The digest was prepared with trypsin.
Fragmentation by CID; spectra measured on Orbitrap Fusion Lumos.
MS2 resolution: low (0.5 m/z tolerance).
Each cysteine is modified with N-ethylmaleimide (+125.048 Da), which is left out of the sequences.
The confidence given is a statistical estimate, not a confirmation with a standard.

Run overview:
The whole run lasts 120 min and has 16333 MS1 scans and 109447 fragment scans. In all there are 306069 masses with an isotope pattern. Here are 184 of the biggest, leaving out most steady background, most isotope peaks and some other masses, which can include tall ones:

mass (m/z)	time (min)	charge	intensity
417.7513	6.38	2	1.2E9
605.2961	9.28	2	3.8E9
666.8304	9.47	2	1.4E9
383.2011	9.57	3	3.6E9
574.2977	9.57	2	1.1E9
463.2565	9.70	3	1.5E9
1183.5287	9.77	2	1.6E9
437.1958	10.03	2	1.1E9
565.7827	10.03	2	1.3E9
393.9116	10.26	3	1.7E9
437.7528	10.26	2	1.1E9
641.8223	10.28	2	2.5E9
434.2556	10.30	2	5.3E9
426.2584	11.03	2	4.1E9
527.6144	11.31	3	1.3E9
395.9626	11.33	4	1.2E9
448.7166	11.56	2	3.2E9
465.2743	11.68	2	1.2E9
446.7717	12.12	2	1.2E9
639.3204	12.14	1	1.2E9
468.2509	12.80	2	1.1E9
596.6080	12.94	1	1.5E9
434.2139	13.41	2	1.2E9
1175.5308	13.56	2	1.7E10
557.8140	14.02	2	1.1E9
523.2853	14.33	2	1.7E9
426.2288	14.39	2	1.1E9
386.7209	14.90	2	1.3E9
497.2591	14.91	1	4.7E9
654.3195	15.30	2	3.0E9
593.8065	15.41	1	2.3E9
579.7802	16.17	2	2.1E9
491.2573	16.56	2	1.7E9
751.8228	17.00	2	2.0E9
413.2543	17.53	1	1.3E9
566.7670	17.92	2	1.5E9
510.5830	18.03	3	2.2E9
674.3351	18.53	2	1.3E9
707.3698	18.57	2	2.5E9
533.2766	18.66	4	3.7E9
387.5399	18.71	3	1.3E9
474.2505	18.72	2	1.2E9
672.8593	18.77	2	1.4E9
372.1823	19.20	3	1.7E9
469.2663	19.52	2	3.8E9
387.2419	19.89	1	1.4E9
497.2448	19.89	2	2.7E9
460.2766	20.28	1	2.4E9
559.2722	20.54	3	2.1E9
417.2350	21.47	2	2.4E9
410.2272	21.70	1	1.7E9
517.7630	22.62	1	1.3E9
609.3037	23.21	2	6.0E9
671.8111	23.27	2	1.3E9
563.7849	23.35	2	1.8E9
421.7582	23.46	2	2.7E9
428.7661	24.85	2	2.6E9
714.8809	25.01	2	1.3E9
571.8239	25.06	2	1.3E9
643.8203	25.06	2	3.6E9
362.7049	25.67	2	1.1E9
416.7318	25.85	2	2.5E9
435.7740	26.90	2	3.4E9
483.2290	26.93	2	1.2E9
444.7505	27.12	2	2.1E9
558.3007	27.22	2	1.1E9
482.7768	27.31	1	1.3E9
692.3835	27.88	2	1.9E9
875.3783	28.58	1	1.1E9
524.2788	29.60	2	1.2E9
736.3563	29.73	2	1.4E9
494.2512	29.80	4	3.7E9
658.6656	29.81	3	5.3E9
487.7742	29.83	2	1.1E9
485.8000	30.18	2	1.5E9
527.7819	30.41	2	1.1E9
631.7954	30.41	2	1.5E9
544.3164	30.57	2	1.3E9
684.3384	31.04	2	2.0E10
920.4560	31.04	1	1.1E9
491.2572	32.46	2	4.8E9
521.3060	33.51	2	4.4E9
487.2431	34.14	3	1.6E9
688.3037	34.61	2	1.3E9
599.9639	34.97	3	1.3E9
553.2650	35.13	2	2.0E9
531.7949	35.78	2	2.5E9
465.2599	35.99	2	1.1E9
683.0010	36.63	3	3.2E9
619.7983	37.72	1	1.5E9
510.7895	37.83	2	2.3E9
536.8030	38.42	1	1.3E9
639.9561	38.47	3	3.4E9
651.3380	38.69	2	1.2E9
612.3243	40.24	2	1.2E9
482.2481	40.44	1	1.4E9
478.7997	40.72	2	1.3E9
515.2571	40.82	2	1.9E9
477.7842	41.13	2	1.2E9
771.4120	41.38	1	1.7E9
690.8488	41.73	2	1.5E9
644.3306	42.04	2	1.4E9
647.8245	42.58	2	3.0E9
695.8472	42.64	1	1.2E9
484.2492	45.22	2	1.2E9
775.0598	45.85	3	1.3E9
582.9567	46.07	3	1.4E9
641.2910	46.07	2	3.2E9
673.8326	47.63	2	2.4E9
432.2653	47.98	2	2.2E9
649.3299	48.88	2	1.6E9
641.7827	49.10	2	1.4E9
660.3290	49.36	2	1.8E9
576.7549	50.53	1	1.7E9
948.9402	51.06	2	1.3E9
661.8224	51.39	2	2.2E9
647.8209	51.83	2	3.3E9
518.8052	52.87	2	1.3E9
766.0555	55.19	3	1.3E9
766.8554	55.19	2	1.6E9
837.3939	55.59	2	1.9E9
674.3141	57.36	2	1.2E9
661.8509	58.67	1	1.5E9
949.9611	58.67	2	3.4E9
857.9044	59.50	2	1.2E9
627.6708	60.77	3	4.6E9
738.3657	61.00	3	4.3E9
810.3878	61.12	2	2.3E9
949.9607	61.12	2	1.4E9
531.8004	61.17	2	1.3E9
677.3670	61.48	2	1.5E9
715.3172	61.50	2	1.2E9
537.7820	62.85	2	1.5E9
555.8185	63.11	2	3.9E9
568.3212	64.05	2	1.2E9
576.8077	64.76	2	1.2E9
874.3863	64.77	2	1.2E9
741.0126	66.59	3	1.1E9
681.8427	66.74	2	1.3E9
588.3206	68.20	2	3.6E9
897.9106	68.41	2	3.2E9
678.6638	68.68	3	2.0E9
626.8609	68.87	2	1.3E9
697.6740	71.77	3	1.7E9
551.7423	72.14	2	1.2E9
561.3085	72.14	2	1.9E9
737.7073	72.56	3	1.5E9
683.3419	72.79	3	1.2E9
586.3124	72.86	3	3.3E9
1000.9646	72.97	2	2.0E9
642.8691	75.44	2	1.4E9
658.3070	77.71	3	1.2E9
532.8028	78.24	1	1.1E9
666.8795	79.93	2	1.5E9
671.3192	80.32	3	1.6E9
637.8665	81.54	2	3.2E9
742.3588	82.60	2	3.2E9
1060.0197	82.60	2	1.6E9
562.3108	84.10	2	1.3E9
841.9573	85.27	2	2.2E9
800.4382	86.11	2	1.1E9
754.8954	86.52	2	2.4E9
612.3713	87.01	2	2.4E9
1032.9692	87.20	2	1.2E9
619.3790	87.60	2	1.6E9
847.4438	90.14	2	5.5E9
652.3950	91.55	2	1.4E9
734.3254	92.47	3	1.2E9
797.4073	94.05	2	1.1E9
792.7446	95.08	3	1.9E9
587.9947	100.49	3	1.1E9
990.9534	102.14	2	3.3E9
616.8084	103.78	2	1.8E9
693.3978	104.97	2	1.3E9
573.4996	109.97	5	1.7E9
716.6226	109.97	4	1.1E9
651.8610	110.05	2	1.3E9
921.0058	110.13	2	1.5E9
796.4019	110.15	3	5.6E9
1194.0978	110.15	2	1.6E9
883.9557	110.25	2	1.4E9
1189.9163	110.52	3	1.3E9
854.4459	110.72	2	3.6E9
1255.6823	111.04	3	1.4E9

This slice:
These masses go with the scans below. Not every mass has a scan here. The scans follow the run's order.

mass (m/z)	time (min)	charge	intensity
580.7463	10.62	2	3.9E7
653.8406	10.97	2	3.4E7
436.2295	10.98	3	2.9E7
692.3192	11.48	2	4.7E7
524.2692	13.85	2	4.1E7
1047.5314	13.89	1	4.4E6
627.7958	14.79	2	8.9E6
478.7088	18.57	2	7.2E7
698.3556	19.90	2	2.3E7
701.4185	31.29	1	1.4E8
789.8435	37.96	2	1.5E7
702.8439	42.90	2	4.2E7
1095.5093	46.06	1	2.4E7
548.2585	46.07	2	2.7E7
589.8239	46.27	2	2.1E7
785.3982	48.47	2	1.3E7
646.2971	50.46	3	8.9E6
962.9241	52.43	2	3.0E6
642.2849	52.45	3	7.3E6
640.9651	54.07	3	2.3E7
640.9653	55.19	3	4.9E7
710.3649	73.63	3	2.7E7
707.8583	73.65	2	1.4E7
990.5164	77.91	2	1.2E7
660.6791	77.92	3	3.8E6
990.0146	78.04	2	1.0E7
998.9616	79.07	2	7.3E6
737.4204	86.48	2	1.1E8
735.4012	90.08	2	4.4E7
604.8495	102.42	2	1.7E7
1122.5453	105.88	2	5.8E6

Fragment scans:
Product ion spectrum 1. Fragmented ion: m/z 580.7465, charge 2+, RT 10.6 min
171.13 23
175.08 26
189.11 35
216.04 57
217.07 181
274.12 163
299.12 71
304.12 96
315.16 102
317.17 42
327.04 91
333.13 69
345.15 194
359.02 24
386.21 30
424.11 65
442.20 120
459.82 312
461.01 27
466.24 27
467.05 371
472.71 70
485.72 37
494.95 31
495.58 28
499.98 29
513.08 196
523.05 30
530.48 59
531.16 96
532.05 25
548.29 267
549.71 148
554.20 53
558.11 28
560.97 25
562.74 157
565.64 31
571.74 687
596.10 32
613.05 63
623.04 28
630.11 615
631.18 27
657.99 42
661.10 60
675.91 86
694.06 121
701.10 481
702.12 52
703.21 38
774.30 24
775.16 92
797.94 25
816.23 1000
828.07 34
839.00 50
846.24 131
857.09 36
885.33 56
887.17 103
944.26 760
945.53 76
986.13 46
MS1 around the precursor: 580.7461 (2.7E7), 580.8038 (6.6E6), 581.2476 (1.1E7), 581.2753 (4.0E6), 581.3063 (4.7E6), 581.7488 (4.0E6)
Candidates, best first:
#1 TDGADAYYER (almost certain, 99%)
Peak assignments: 175.08 [y_1], 217.07 [b_2], 274.12 [b_3], 304.12 [y_2], 327.04 [b_4-H2O], 345.15 [b_4], 442.20 [b_5-H2O], 459.82 [b_5], 461.01 [b_5 isotope], 467.05 [y_3], 513.08 [b_6-H2O], 531.16 [b_6], 532.05 [b_6 isotope], 571.74 [precursor-H2O 2+], 613.05 [y_4-NH3], 630.11 [y_4], 631.18 [y_4 isotope], 694.06 [b_7], 701.10 [y_5], 702.12 [y_5 isotope], 816.23 [y_6], 857.09 [b_8], 887.17 [y_7], 944.26 [y_8], 986.13 [b_9]

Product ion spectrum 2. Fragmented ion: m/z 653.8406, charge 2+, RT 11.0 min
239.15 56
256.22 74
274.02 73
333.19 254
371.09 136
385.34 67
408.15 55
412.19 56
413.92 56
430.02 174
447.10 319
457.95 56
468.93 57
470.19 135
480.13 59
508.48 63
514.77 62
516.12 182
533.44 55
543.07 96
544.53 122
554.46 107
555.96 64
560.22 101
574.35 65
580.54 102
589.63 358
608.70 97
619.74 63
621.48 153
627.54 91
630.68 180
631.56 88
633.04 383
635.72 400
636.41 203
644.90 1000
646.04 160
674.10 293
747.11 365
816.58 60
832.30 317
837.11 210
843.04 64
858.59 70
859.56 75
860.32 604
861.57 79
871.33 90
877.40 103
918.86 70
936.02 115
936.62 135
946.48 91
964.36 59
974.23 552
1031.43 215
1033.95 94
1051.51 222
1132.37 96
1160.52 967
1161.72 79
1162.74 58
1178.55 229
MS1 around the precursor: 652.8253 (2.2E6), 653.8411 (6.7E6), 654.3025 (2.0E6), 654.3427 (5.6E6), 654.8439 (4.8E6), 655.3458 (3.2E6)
Candidates, best first:
#1 VRDVYNINGEK (almost certain, 99%)
Peak assignments: 239.15 [b_2-NH3], 256.22 [b_2], 333.19 [y_3], 371.09 [b_3], 430.02 [y_4-NH3], 447.10 [y_4], 468.93 [y_8 2+], 470.19 [b_4], 516.12 [b_9 2+], 560.22 [y_5], 633.04 [b_5], 644.90 [precursor-H2O 2+], 674.10 [y_6], 747.11 [b_6], 837.11 [y_7], 860.32 [b_7], 974.23 [b_8], 1031.43 [b_9], 1051.51 [y_9], 1160.52 [b_10]

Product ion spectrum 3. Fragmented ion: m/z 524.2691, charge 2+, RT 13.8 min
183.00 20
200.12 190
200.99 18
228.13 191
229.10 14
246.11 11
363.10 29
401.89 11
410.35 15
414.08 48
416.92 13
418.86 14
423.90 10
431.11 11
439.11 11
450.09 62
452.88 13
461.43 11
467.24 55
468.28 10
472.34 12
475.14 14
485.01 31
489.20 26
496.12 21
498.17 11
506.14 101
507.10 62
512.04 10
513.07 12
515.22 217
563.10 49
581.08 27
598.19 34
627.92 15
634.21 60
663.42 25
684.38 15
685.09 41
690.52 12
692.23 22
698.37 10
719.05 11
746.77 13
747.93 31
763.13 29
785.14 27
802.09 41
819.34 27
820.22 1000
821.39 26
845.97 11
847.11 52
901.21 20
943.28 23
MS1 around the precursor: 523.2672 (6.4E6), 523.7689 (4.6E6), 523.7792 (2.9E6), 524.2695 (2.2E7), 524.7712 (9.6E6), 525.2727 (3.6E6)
Candidates, best first:
#1 NIGEALSSEK (almost certain, 99%)
Peak assignments: 200.12 [a_2], 228.13 [b_2], 363.10 [y_3], 414.08 [b_4], 450.09 [y_4], 485.01 [b_5], 515.22 [precursor-H2O 2+], 563.10 [y_5], 581.08 [b_6-NH3], 598.19 [b_6], 634.21 [y_6], 685.09 [b_7], 763.13 [y_7], 820.22 [y_8], 821.39 [y_8 isotope]

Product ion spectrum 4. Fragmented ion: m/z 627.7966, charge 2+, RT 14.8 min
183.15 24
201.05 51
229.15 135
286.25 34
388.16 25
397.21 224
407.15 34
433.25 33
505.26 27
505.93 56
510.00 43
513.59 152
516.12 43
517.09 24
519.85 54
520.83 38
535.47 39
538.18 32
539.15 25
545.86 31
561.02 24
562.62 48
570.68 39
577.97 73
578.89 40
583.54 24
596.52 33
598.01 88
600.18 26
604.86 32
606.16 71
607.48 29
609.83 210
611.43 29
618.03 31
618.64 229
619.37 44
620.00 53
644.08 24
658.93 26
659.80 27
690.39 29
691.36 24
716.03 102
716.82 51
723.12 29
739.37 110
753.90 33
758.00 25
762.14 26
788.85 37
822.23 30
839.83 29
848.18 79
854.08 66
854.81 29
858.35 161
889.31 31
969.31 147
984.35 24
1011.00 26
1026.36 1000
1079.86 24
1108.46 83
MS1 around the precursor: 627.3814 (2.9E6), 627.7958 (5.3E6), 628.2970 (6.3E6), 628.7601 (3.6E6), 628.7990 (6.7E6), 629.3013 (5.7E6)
Candidates, best first:
#1 VEGN[+0.9840]DQTISYK (almost certain, 99%)
Peak assignments: 201.05 [a_2], 229.15 [b_2], 286.25 [b_3], 397.21 [y_3], 513.59 [y_9 2+], 516.12 [b_5], 611.43 [y_5], 618.64 [precursor-H2O 2+], 644.08 [b_6], 739.37 [y_6], 858.35 [b_8], 969.31 [y_8], 1026.36 [y_9], 1108.46 [b_10]

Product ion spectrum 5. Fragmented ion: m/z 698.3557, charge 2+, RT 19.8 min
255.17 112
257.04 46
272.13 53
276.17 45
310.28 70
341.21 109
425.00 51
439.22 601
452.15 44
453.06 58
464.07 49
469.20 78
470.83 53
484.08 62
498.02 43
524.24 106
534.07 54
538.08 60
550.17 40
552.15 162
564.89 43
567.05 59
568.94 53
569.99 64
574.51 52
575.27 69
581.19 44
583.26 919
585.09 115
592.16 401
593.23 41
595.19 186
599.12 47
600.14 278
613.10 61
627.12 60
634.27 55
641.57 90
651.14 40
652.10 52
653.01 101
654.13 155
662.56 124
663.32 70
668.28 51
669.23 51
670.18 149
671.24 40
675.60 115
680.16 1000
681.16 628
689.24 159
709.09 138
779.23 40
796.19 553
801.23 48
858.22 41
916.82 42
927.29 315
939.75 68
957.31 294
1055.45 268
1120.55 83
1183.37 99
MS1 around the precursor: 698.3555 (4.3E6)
Candidates, best first:
#1 IVQQMSNGVYTR (almost certain, 99%)
Peak assignments: 341.21 [b_3], 439.22 [y_3], 452.15 [b_4-NH3], 464.07 [y_8 2+], 469.20 [b_4], 538.08 [y_4], 583.26 [y_10-H2O 2+ or b_5-NH3], 592.16 [y_10 2+], 595.19 [y_5], 600.14 [b_5], 641.57 [y_11 2+], 669.23 [b_6-H2O], 670.18 [b_6-NH3], 671.24 [b_6-NH3 isotope], 689.24 [precursor-H2O 2+], 709.09 [y_6], 779.23 [y_7-NH3], 796.19 [y_7], 801.23 [b_7], 858.22 [b_8], 927.29 [y_8], 957.31 [b_9], 1055.45 [y_9], 1120.55 [b_10], 1183.37 [y_10]

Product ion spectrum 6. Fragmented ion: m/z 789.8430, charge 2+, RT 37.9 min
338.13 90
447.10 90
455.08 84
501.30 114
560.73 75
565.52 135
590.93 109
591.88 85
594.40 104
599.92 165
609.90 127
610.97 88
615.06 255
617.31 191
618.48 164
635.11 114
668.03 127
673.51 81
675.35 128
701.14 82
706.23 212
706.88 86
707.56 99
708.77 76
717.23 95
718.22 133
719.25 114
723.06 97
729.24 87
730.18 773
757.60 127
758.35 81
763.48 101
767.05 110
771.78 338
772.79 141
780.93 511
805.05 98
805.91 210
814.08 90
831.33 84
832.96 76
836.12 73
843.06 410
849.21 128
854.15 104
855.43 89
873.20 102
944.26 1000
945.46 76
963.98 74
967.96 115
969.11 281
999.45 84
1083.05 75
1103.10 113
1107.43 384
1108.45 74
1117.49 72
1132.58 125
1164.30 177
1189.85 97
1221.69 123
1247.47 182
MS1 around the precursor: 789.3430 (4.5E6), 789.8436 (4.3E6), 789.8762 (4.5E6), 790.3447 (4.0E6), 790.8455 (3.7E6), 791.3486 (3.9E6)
Candidates, best first:
#1 GADNGGYTLDNYYR (almost certain, 99%)
Peak assignments: 338.13 [y_2], 455.08 [b_6-NH3], 501.30 [y_3], 615.06 [y_4], 635.11 [b_7], 718.22 [b_8-H2O], 730.18 [y_5], 780.93 [precursor-H2O 2+], 831.33 [b_9-H2O], 843.06 [y_6], 849.21 [b_9], 944.26 [y_7], 1107.43 [y_8], 1108.45 [y_8 isotope], 1164.30 [y_9]

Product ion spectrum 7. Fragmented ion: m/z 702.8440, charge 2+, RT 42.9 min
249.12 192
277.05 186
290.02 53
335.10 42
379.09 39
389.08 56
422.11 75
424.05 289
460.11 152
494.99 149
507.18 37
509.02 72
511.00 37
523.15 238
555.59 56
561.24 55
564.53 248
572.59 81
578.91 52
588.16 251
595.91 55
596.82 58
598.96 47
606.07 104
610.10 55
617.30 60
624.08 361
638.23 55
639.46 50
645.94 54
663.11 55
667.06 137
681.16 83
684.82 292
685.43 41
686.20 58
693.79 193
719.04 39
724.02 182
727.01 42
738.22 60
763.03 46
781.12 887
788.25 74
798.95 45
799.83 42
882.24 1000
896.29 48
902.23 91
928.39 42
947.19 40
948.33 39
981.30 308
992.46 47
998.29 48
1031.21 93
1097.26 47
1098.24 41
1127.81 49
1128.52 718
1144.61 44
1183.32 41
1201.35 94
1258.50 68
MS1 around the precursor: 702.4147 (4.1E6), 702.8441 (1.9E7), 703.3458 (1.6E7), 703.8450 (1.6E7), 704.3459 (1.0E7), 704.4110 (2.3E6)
Candidates, best first:
#1 YIFVTGGGTSSMGK (almost certain, 99%)
Peak assignments: 249.12 [a_2], 277.05 [b_2], 335.10 [y_3], 422.11 [y_4], 424.05 [b_3], 494.99 [a_4], 509.02 [y_5], 523.15 [b_4], 564.53 [y_12 2+], 606.07 [b_5-H2O], 610.10 [y_6], 624.08 [b_5], 663.11 [b_6-H2O], 667.06 [y_7], 681.16 [b_6], 693.79 [precursor-H2O 2+], 724.02 [y_8], 738.22 [b_7], 763.03 [y_9-H2O], 781.12 [y_9], 882.24 [y_10], 896.29 [b_9], 981.30 [y_11], 1128.52 [y_12], 1183.32 [b_12-H2O], 1201.35 [b_12], 1258.50 [b_13]

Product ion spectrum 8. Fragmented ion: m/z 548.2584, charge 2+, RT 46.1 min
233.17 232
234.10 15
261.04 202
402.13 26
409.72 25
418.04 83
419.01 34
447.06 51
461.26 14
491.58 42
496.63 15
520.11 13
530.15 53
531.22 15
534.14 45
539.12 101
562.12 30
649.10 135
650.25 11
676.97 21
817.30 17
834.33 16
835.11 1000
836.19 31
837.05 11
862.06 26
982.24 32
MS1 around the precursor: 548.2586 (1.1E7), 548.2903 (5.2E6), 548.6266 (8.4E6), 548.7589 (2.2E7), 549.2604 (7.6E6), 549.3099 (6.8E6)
Candidates, best first:
#1 LFWDDGQSK (almost certain, 99%)
Peak assignments: 233.17 [a_2], 261.04 [b_2], 402.13 [y_4-NH3], 418.04 [y_7 2+], 447.06 [b_3], 491.58 [y_8 2+], 539.12 [precursor-H2O 2+], 562.12 [b_4], 649.10 [y_6], 650.25 [y_6 isotope], 835.11 [y_7], 836.19 [y_7 isotope], 862.06 [b_7], 982.24 [y_8]

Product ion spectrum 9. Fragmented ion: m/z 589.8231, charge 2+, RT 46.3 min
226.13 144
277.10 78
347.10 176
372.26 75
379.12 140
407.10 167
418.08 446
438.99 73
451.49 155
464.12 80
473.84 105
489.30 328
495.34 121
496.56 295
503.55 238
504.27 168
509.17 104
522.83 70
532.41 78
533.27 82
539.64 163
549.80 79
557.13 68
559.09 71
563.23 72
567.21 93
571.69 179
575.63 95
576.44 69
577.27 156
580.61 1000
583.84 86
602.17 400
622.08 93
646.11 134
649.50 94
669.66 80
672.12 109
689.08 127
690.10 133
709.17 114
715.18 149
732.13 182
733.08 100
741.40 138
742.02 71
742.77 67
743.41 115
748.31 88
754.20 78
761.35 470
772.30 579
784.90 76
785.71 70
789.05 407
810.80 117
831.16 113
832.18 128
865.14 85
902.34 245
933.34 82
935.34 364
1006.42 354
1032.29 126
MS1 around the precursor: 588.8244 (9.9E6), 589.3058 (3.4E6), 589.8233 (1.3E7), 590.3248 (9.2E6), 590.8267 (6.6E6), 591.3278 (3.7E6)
Candidates, best first:
#1 ATAYGLIAAAEK (almost certain, 99%)
Peak assignments: 226.13 [b_3-H2O], 347.10 [y_3], 379.12 [a_4], 407.10 [b_4], 418.08 [y_4], 464.12 [b_5], 489.30 [y_5], 559.09 [b_6-H2O], 577.27 [b_6], 580.61 [precursor-H2O 2+], 602.17 [y_6], 672.12 [b_7-H2O], 690.10 [b_7], 715.18 [y_7], 743.41 [b_8-H2O], 754.20 [y_8-H2O], 761.35 [b_8], 772.30 [y_8], 832.18 [b_9], 935.34 [y_9], 1006.42 [y_10], 1032.29 [b_11]

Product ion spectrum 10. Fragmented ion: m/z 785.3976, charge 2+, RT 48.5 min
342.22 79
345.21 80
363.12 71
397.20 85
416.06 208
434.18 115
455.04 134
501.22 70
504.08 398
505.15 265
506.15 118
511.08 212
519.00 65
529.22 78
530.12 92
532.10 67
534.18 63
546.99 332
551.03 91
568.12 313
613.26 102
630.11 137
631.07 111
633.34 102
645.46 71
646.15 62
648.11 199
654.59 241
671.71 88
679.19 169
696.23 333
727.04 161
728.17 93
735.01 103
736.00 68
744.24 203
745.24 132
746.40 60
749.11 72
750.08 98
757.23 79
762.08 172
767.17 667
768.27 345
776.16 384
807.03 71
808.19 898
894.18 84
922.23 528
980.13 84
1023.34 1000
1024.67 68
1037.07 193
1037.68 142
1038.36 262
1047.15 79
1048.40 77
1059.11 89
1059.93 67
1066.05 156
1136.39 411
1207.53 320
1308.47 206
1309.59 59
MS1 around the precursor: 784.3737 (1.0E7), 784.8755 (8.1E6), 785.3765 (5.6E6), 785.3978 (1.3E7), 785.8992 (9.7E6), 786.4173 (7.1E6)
Candidates, best first:
#1 NFTAITNPTVNSYK (almost certain, 99%)
Peak assignments: 363.12 [b_3], 416.06 [b_4-H2O], 511.08 [y_4], 519.00 [a_5], 529.22 [b_5-H2O], 530.12 [b_5-NH3], 546.99 [b_5], 630.11 [b_6-H2O], 648.11 [b_6], 654.59 [y_12 2+], 744.24 [b_7-H2O], 762.08 [b_7], 776.16 [precursor-H2O 2+], 808.19 [y_7], 922.23 [y_8], 1023.34 [y_9], 1136.39 [y_10], 1207.53 [y_11], 1308.47 [y_12], 1309.59 [y_12 isotope]

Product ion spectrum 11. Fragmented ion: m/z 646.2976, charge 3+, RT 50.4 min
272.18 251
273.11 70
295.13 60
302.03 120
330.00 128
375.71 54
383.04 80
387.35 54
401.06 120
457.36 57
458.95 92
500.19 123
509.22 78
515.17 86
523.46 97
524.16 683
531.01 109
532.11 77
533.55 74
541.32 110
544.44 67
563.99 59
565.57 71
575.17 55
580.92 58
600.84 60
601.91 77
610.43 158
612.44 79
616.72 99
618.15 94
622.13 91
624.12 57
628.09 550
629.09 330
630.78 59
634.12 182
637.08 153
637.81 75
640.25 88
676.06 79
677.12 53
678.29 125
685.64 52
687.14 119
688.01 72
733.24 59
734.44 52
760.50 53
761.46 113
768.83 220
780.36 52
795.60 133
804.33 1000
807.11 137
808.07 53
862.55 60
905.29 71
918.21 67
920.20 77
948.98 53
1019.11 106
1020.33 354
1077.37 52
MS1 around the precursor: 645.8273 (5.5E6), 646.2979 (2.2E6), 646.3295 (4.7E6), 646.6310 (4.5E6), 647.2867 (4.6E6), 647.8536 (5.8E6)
Candidates, best first:
#1 TCAYTNHTIM[+15.9949]AEALEK (almost certain, 99%)
Peak assignments: 295.13 [y_5 2+], 302.03 [a_2], 330.00 [b_2], 383.04 [b_3-H2O], 401.06 [b_3], 458.95 [b_7 2+ or y_12 3+], 500.19 [b_8-H2O 2+], 509.22 [b_8 2+], 563.99 [b_4], 565.57 [b_9 2+], 637.08 [y_11 2+ or a_5], 640.25 [precursor-H2O 3+], 678.29 [y_12-H2O 2+], 687.14 [y_12 2+], 768.83 [y_13 2+], 804.33 [y_14 2+], 807.11 [y_7], 808.07 [y_7 isotope]

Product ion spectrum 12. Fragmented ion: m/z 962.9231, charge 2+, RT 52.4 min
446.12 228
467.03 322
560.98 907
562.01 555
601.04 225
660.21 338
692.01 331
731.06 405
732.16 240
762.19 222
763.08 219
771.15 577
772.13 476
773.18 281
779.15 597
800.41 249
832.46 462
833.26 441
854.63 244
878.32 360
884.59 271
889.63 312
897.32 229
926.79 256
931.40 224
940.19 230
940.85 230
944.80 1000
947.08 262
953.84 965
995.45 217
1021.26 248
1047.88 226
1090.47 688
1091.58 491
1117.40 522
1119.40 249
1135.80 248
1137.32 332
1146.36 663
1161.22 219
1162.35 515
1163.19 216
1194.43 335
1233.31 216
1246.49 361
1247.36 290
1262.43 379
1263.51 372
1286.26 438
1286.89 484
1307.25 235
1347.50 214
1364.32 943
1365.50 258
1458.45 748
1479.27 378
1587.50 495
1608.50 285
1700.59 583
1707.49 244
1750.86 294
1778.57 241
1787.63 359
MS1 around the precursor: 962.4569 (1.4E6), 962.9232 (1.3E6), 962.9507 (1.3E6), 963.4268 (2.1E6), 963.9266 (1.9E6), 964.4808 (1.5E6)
Candidates, best first:
#1 HSIEGDYNMVSMDEVAK (almost certain, 99%)
Peak assignments: 446.12 [y_4], 467.03 [b_4], 560.98 [y_5], 692.01 [y_6], 762.19 [y_7-NH3], 779.15 [y_7], 878.32 [y_8], 953.84 [precursor-H2O 2+], 1146.36 [b_10], 1233.31 [b_11], 1286.26 [y_11], 1347.50 [b_12-NH3], 1364.32 [b_12], 1365.50 [b_12 isotope], 1458.45 [y_13], 1479.27 [b_13], 1587.50 [y_14], 1608.50 [b_14], 1700.59 [y_15], 1707.49 [b_15], 1778.57 [b_16], 1787.63 [y_16]

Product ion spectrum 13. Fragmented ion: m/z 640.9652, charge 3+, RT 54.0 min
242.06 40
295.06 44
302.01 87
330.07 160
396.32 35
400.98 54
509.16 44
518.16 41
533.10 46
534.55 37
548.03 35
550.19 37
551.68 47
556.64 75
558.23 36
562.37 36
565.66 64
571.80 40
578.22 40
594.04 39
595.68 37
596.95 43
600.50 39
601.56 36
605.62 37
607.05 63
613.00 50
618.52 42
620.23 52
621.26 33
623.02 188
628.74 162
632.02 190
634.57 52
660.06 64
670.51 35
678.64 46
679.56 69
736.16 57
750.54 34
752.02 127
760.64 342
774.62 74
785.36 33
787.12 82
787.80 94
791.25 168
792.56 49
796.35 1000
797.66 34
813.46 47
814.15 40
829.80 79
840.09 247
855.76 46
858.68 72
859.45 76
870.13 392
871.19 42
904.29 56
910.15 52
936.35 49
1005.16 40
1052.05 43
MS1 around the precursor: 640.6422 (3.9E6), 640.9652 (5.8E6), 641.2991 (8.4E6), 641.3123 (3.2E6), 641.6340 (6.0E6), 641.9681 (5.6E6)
Relative to scan 11, the neutral mass is about 16.00 Da lighter. Shared peaks include scan 11's b_2, b_3, b_8 2+ and b_9 2+. Shifted by that mass, divided by the ion's charge: scan 11's y_7 to 791.25, y_13 2+ to 760.64, y_14 2+ to 796.35.
Candidates, best first:
#1 TCAYTNHTIMAEALEK (almost certain, 99%)
Peak assignments: 302.01 [a_2], 330.07 [b_2], 400.98 [b_3], 509.16 [b_8 2+], 565.66 [b_9 2+], 571.80 [y_10 2+], 628.74 [y_11 2+], 752.02 [y_13-H2O 2+], 760.64 [y_13 2+], 787.12 [y_14-H2O 2+], 791.25 [y_7], 796.35 [y_14 2+], 904.29 [y_8]

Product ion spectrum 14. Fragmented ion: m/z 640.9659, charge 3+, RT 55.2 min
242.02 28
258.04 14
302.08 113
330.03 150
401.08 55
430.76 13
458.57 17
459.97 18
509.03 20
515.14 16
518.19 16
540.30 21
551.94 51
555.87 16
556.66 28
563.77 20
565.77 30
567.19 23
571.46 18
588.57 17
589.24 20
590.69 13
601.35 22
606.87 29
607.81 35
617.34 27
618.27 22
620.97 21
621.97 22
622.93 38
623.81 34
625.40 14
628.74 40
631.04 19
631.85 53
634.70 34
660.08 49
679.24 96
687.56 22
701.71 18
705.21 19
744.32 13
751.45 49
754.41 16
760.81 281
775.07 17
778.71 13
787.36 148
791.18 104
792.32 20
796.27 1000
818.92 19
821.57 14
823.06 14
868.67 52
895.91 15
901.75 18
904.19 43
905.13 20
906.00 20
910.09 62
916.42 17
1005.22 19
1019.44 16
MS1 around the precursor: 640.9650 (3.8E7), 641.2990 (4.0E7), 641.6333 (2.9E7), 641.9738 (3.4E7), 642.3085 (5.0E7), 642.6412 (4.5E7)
Same precursor as scan 13. Shared peaks include scan 13's b_2, b_3, b_9 2+, y_7, y_8, y_11 2+, y_13 2+ and y_14 2+.
Candidates, best first:
#1 TCAYTNHTIMAEALEK (almost certain, 99%)
Peak assignments: 302.08 [a_2], 330.03 [b_2], 401.08 [b_3], 565.77 [b_9 2+], 589.24 [y_5], 628.74 [y_11 2+], 660.08 [y_6], 679.24 [y_12 2+], 760.81 [y_13 2+], 787.36 [y_14-H2O 2+], 791.18 [y_7], 792.32 [y_7 isotope], 796.27 [y_14 2+], 904.19 [y_8], 905.13 [y_8 isotope]

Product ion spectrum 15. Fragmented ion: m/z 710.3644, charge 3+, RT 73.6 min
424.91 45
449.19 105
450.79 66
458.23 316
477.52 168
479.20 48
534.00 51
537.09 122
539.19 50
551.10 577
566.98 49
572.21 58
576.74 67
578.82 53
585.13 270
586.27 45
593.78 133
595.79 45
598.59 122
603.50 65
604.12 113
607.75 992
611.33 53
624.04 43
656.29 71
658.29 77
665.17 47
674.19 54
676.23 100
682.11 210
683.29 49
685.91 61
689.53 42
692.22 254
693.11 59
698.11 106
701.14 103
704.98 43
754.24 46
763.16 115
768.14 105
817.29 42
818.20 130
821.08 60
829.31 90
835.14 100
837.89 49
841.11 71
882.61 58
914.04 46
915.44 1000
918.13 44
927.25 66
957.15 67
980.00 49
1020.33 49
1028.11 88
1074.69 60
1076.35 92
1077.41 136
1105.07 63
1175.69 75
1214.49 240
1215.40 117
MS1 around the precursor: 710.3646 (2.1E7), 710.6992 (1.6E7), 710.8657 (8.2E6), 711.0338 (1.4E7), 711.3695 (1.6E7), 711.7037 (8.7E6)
Candidates, best first:
#1 GATHYTHWFLPLTGVTAEK (almost certain, 99%)
Peak assignments: 449.19 [y_9-H2O 2+], 458.23 [y_9 2+], 477.52 [b_8 2+], 551.10 [b_9 2+], 598.59 [b_10-H2O 2+], 604.12 [y_6], 607.75 [b_10 2+], 656.29 [b_11 2+], 763.16 [b_13 2+], 768.14 [b_7], 818.20 [y_8], 915.44 [y_9], 1175.69 [y_11], 1214.49 [b_10], 1215.40 [b_10 isotope]

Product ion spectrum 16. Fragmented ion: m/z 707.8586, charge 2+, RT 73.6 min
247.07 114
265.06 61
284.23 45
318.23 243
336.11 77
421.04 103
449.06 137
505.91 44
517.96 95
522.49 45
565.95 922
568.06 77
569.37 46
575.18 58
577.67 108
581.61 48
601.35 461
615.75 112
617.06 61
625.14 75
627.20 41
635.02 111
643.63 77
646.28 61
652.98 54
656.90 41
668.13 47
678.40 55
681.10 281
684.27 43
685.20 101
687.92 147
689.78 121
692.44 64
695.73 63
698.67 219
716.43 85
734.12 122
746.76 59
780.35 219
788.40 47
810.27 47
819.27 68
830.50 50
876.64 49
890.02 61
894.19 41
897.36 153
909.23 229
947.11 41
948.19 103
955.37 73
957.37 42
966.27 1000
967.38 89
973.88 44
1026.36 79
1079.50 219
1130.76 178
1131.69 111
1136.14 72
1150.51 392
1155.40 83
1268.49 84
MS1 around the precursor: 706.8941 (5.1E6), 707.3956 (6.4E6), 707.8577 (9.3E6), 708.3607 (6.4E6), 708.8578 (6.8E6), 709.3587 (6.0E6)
Candidates, best first:
#1 YTALGEVYEELK (almost certain, 99%)
Peak assignments: 247.07 [b_2-H2O], 265.06 [b_2], 336.11 [b_3], 421.04 [a_4], 449.06 [b_4], 505.91 [b_5], 517.96 [y_4], 617.06 [b_6-H2O], 635.02 [b_6], 681.10 [y_5], 698.67 [precursor-H2O 2+], 734.12 [b_7], 780.35 [y_6], 897.36 [b_8], 909.23 [y_7], 948.19 [y_8-H2O], 966.27 [y_8], 967.38 [y_8 isotope], 1026.36 [b_9], 1079.50 [y_9], 1150.51 [y_10], 1155.40 [b_10], 1268.49 [b_11]

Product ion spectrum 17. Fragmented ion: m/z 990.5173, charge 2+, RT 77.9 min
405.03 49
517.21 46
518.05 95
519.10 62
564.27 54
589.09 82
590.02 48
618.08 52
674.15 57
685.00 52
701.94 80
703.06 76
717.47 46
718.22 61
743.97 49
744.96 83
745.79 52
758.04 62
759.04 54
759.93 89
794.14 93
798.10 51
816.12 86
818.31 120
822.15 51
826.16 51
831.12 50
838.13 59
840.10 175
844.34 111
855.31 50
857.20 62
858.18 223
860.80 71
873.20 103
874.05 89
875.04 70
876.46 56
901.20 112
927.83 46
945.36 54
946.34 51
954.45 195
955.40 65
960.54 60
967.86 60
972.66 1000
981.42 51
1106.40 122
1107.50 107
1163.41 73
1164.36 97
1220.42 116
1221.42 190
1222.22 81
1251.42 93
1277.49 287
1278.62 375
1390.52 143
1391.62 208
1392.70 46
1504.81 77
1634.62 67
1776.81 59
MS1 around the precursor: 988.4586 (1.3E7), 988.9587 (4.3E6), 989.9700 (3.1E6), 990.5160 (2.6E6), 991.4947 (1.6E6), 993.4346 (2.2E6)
Candidates, best first:
#1 YQIAIIGGGPAGYTAAEAAGK with an M+1 precursor (highly likely, 90%)
Peak assignments: 405.03 [b_3], 589.09 [b_5], 674.15 [a_6], 718.22 [y_8], 798.10 [b_8-H2O], 816.12 [b_8], 844.34 [y_19 2+], 855.31 [b_9-H2O], 873.20 [b_9], 1106.40 [y_12], 1107.50 [y_12 isotope], 1163.41 [y_13], 1220.42 [y_14], 1277.49 [y_15], 1390.52 [y_16], 1504.81 [b_16]

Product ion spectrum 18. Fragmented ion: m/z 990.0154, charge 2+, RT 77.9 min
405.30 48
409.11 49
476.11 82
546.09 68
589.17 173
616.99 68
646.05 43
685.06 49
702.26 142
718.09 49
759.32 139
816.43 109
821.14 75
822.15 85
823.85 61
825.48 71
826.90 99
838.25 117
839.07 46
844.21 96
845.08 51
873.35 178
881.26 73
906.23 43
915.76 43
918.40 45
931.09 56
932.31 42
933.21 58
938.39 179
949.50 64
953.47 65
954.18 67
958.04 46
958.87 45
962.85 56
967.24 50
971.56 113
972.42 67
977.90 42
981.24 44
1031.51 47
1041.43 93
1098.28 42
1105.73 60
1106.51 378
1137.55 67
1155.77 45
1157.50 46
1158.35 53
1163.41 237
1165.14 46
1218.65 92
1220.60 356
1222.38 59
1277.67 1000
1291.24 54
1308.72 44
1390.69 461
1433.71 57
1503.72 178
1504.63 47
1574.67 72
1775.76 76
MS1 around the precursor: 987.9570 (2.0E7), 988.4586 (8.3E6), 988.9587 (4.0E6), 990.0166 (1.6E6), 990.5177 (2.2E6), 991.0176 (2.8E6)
Candidates, best first:
#1 YQIAIIGGGPAGYTAAEAAGK (almost certain, 99%)
Peak assignments: 476.11 [b_4], 546.09 [y_6], 589.17 [b_5], 702.26 [b_6], 759.32 [b_7], 816.43 [b_8], 844.21 [y_19 2+], 873.35 [b_9], 881.26 [y_9], 938.39 [y_10], 953.47 [b_10-NH3], 1041.43 [b_11], 1106.51 [y_12], 1163.41 [y_13], 1220.60 [y_14], 1277.67 [y_15], 1390.69 [y_16], 1433.71 [b_15], 1503.72 [y_17], 1504.63 [b_16], 1574.67 [y_18], 1775.76 [b_19]

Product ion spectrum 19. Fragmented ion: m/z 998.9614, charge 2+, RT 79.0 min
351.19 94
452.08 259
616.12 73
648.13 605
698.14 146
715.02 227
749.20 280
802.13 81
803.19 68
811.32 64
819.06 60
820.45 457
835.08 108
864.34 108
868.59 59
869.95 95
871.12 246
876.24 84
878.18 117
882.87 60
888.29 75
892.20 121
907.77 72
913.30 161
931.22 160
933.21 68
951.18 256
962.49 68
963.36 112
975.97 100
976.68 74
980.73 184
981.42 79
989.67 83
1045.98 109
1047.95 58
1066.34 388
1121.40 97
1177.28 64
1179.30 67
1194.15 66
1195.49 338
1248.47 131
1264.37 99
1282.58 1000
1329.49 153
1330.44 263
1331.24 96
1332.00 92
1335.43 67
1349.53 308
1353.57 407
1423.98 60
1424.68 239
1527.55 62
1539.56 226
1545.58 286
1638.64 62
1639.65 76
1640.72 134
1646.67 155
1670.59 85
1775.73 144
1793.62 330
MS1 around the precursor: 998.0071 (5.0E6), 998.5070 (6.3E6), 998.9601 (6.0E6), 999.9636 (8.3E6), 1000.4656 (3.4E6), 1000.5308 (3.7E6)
Candidates, best first:
#1 VNLMDAASEDSDTPVTFGK (almost certain, 99%)
Peak assignments: 351.19 [y_3], 452.08 [y_4], 616.12 [a_6], 648.13 [y_6], 698.14 [b_7-NH3], 715.02 [b_7], 749.20 [y_7], 802.13 [b_8], 864.34 [y_8], 892.20 [y_17 2+], 913.30 [b_9-H2O], 931.22 [b_9], 933.21 [y_9-H2O], 951.18 [y_9], 989.67 [precursor-H2O 2+], 1066.34 [y_10], 1177.28 [y_11-H2O], 1195.49 [y_11], 1248.47 [b_12], 1264.37 [y_12-H2O], 1282.58 [y_12], 1335.43 [y_13-H2O], 1349.53 [b_13], 1353.57 [y_13], 1424.68 [y_14], 1527.55 [b_15-H2O], 1539.56 [y_15], 1545.58 [b_15], 1646.67 [b_16], 1670.59 [y_16], 1775.73 [b_17-H2O], 1793.62 [b_17]

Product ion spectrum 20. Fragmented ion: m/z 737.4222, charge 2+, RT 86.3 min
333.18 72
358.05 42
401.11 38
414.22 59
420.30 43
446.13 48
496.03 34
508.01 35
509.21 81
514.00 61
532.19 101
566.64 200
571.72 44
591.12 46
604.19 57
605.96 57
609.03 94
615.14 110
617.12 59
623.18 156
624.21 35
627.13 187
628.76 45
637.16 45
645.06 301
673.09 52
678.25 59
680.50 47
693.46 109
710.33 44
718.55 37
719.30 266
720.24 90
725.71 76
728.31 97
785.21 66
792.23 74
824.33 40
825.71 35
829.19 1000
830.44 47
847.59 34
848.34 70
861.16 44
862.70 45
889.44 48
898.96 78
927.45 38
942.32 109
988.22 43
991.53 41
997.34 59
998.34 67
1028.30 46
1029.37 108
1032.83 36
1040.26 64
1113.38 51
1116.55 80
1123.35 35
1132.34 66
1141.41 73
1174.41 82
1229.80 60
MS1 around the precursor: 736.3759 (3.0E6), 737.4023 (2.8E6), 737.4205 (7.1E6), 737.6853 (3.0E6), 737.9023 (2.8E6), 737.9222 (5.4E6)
Candidates, best first:
#1 IMLSSLPGAAISSVK (almost certain, 99%)
Peak assignments: 333.18 [y_3], 358.05 [b_3], 514.00 [b_5-H2O], 532.19 [b_5], 604.19 [y_6], 615.14 [y_13 2+], 617.12 [a_6], 627.13 [b_6-H2O], 645.06 [b_6], 728.31 [precursor-H2O 2+], 829.19 [y_9], 942.32 [y_10], 1029.37 [y_11], 1116.55 [y_12], 1123.35 [b_12-H2O], 1141.41 [b_12]

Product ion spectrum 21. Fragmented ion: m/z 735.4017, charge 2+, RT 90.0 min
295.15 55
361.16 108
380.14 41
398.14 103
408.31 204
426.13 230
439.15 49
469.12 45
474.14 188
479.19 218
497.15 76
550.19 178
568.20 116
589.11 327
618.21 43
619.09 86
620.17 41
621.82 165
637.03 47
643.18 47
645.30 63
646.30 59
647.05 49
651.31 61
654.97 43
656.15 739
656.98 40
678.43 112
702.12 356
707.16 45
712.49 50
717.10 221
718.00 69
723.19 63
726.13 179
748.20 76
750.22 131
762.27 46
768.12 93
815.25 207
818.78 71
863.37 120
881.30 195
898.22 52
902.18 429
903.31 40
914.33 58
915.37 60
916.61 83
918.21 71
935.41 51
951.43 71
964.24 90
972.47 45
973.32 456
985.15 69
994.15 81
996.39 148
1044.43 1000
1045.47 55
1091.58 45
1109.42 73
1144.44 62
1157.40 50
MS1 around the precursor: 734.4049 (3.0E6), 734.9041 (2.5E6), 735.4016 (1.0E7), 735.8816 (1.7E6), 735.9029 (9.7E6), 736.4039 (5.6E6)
Candidates, best first:
#1 TGPGIAASLIDLGER (almost certain, 99%)
Peak assignments: 361.16 [y_3], 398.14 [a_5], 408.31 [y_7 2+], 426.13 [b_5], 469.12 [a_6], 474.14 [y_4], 479.19 [b_6-H2O], 497.15 [b_6], 550.19 [b_7-H2O], 568.20 [b_7], 589.11 [y_5], 656.15 [y_13 2+], 702.12 [y_6], 726.13 [precursor-H2O 2+], 750.22 [b_9-H2O], 768.12 [b_9], 815.25 [y_7], 863.37 [b_10-H2O], 881.30 [b_10], 902.18 [y_8], 903.31 [y_8 isotope], 973.32 [y_9], 996.39 [b_11], 1044.43 [y_10], 1045.47 [y_10 isotope], 1091.58 [b_12-H2O], 1109.42 [b_12], 1157.40 [y_11]

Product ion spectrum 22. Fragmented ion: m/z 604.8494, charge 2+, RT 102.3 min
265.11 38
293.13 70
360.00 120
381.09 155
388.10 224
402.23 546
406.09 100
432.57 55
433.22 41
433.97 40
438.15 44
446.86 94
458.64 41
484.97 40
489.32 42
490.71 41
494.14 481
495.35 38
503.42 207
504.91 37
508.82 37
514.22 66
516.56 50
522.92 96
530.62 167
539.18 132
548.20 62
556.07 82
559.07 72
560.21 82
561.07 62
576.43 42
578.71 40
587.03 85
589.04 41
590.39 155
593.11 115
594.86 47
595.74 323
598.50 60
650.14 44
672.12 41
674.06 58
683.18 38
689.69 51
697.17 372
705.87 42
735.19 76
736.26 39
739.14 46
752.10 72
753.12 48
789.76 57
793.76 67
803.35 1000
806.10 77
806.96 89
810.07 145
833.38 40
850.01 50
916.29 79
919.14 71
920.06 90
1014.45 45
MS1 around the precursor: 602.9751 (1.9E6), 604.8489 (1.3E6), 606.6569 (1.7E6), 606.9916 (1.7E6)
Candidates, best first:
#1 EYIPLVIFSK (more likely than not, 80%)
Peak assignments: 293.13 [b_2], 381.09 [y_3], 388.10 [b_3-H2O], 402.23 [y_7 2+], 406.09 [b_3], 458.64 [y_8 2+], 494.14 [y_4], 593.11 [y_5], 595.74 [precursor-H2O 2+], 697.17 [b_6-H2O], 803.35 [y_7]

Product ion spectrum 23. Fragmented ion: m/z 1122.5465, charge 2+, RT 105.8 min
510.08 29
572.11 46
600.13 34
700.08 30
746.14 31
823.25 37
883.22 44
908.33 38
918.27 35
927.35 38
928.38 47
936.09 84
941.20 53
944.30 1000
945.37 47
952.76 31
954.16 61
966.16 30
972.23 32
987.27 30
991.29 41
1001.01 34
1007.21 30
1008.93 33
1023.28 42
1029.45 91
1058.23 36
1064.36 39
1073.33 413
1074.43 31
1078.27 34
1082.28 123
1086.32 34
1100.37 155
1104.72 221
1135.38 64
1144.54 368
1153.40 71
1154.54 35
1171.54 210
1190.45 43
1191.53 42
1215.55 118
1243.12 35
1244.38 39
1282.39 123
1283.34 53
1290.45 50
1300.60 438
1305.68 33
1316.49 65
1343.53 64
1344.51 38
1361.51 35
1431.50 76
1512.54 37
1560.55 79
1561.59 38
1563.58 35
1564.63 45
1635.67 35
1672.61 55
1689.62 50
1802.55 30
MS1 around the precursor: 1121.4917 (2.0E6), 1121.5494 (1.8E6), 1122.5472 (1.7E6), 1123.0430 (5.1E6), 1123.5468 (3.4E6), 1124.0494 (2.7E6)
Candidates, best first:
#1 LSQILEEDTAAEPFQSYFR (almost certain, 99%)
Peak assignments: 572.11 [y_4], 700.08 [y_5], 927.35 [y_7-NH3], 928.38 [b_8], 944.30 [y_7], 945.37 [y_7 isotope], 1029.45 [b_9], 1073.33 [y_8], 1074.43 [y_8 isotope], 1082.28 [b_10-H2O], 1100.37 [b_10], 1144.54 [y_9], 1153.40 [b_11-H2O], 1171.54 [b_11], 1215.55 [y_10], 1282.39 [b_12-H2O], 1300.60 [b_12], 1316.49 [y_11], 1431.50 [y_12], 1560.55 [y_13], 1561.59 [y_13 isotope], 1689.62 [y_14]

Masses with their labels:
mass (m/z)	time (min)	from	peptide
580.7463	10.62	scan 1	TDGADAYYER
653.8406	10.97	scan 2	VRDVYNINGEK
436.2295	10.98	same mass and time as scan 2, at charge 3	VRDVYNINGEK
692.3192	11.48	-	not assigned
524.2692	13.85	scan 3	NIGEALSSEK
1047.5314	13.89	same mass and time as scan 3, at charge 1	NIGEALSSEK
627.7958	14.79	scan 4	VEGN[+0.9840]DQTISYK
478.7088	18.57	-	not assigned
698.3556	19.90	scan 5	IVQQMSNGVYTR
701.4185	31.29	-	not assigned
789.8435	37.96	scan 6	GADNGGYTLDNYYR
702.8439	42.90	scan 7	YIFVTGGGTSSMGK
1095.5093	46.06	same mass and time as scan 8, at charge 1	LFWDDGQSK
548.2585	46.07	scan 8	LFWDDGQSK
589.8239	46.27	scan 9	ATAYGLIAAAEK
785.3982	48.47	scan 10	NFTAITNPTVNSYK
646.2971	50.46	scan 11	TCAYTNHTIM[+15.9949]AEALEK
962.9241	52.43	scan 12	HSIEGDYNMVSMDEVAK
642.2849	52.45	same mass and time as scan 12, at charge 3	HSIEGDYNMVSMDEVAK
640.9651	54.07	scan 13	TCAYTNHTIMAEALEK
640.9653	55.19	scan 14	TCAYTNHTIMAEALEK
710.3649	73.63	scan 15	GATHYTHWFLPLTGVTAEK
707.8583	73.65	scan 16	YTALGEVYEELK
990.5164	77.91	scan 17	YQIAIIGGGPAGYTAAEAAGK with an M+1 precursor
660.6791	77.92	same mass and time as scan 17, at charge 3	YQIAIIGGGPAGYTAAEAAGK with an M+1 precursor
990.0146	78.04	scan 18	YQIAIIGGGPAGYTAAEAAGK
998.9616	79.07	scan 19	VNLMDAASEDSDTPVTFGK
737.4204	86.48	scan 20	IMLSSLPGAAISSVK
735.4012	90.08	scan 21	TGPGIAASLIDLGER
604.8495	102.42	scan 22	EYIPLVIFSK (uncertain)
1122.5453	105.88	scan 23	LSQILEEDTAAEPFQSYFR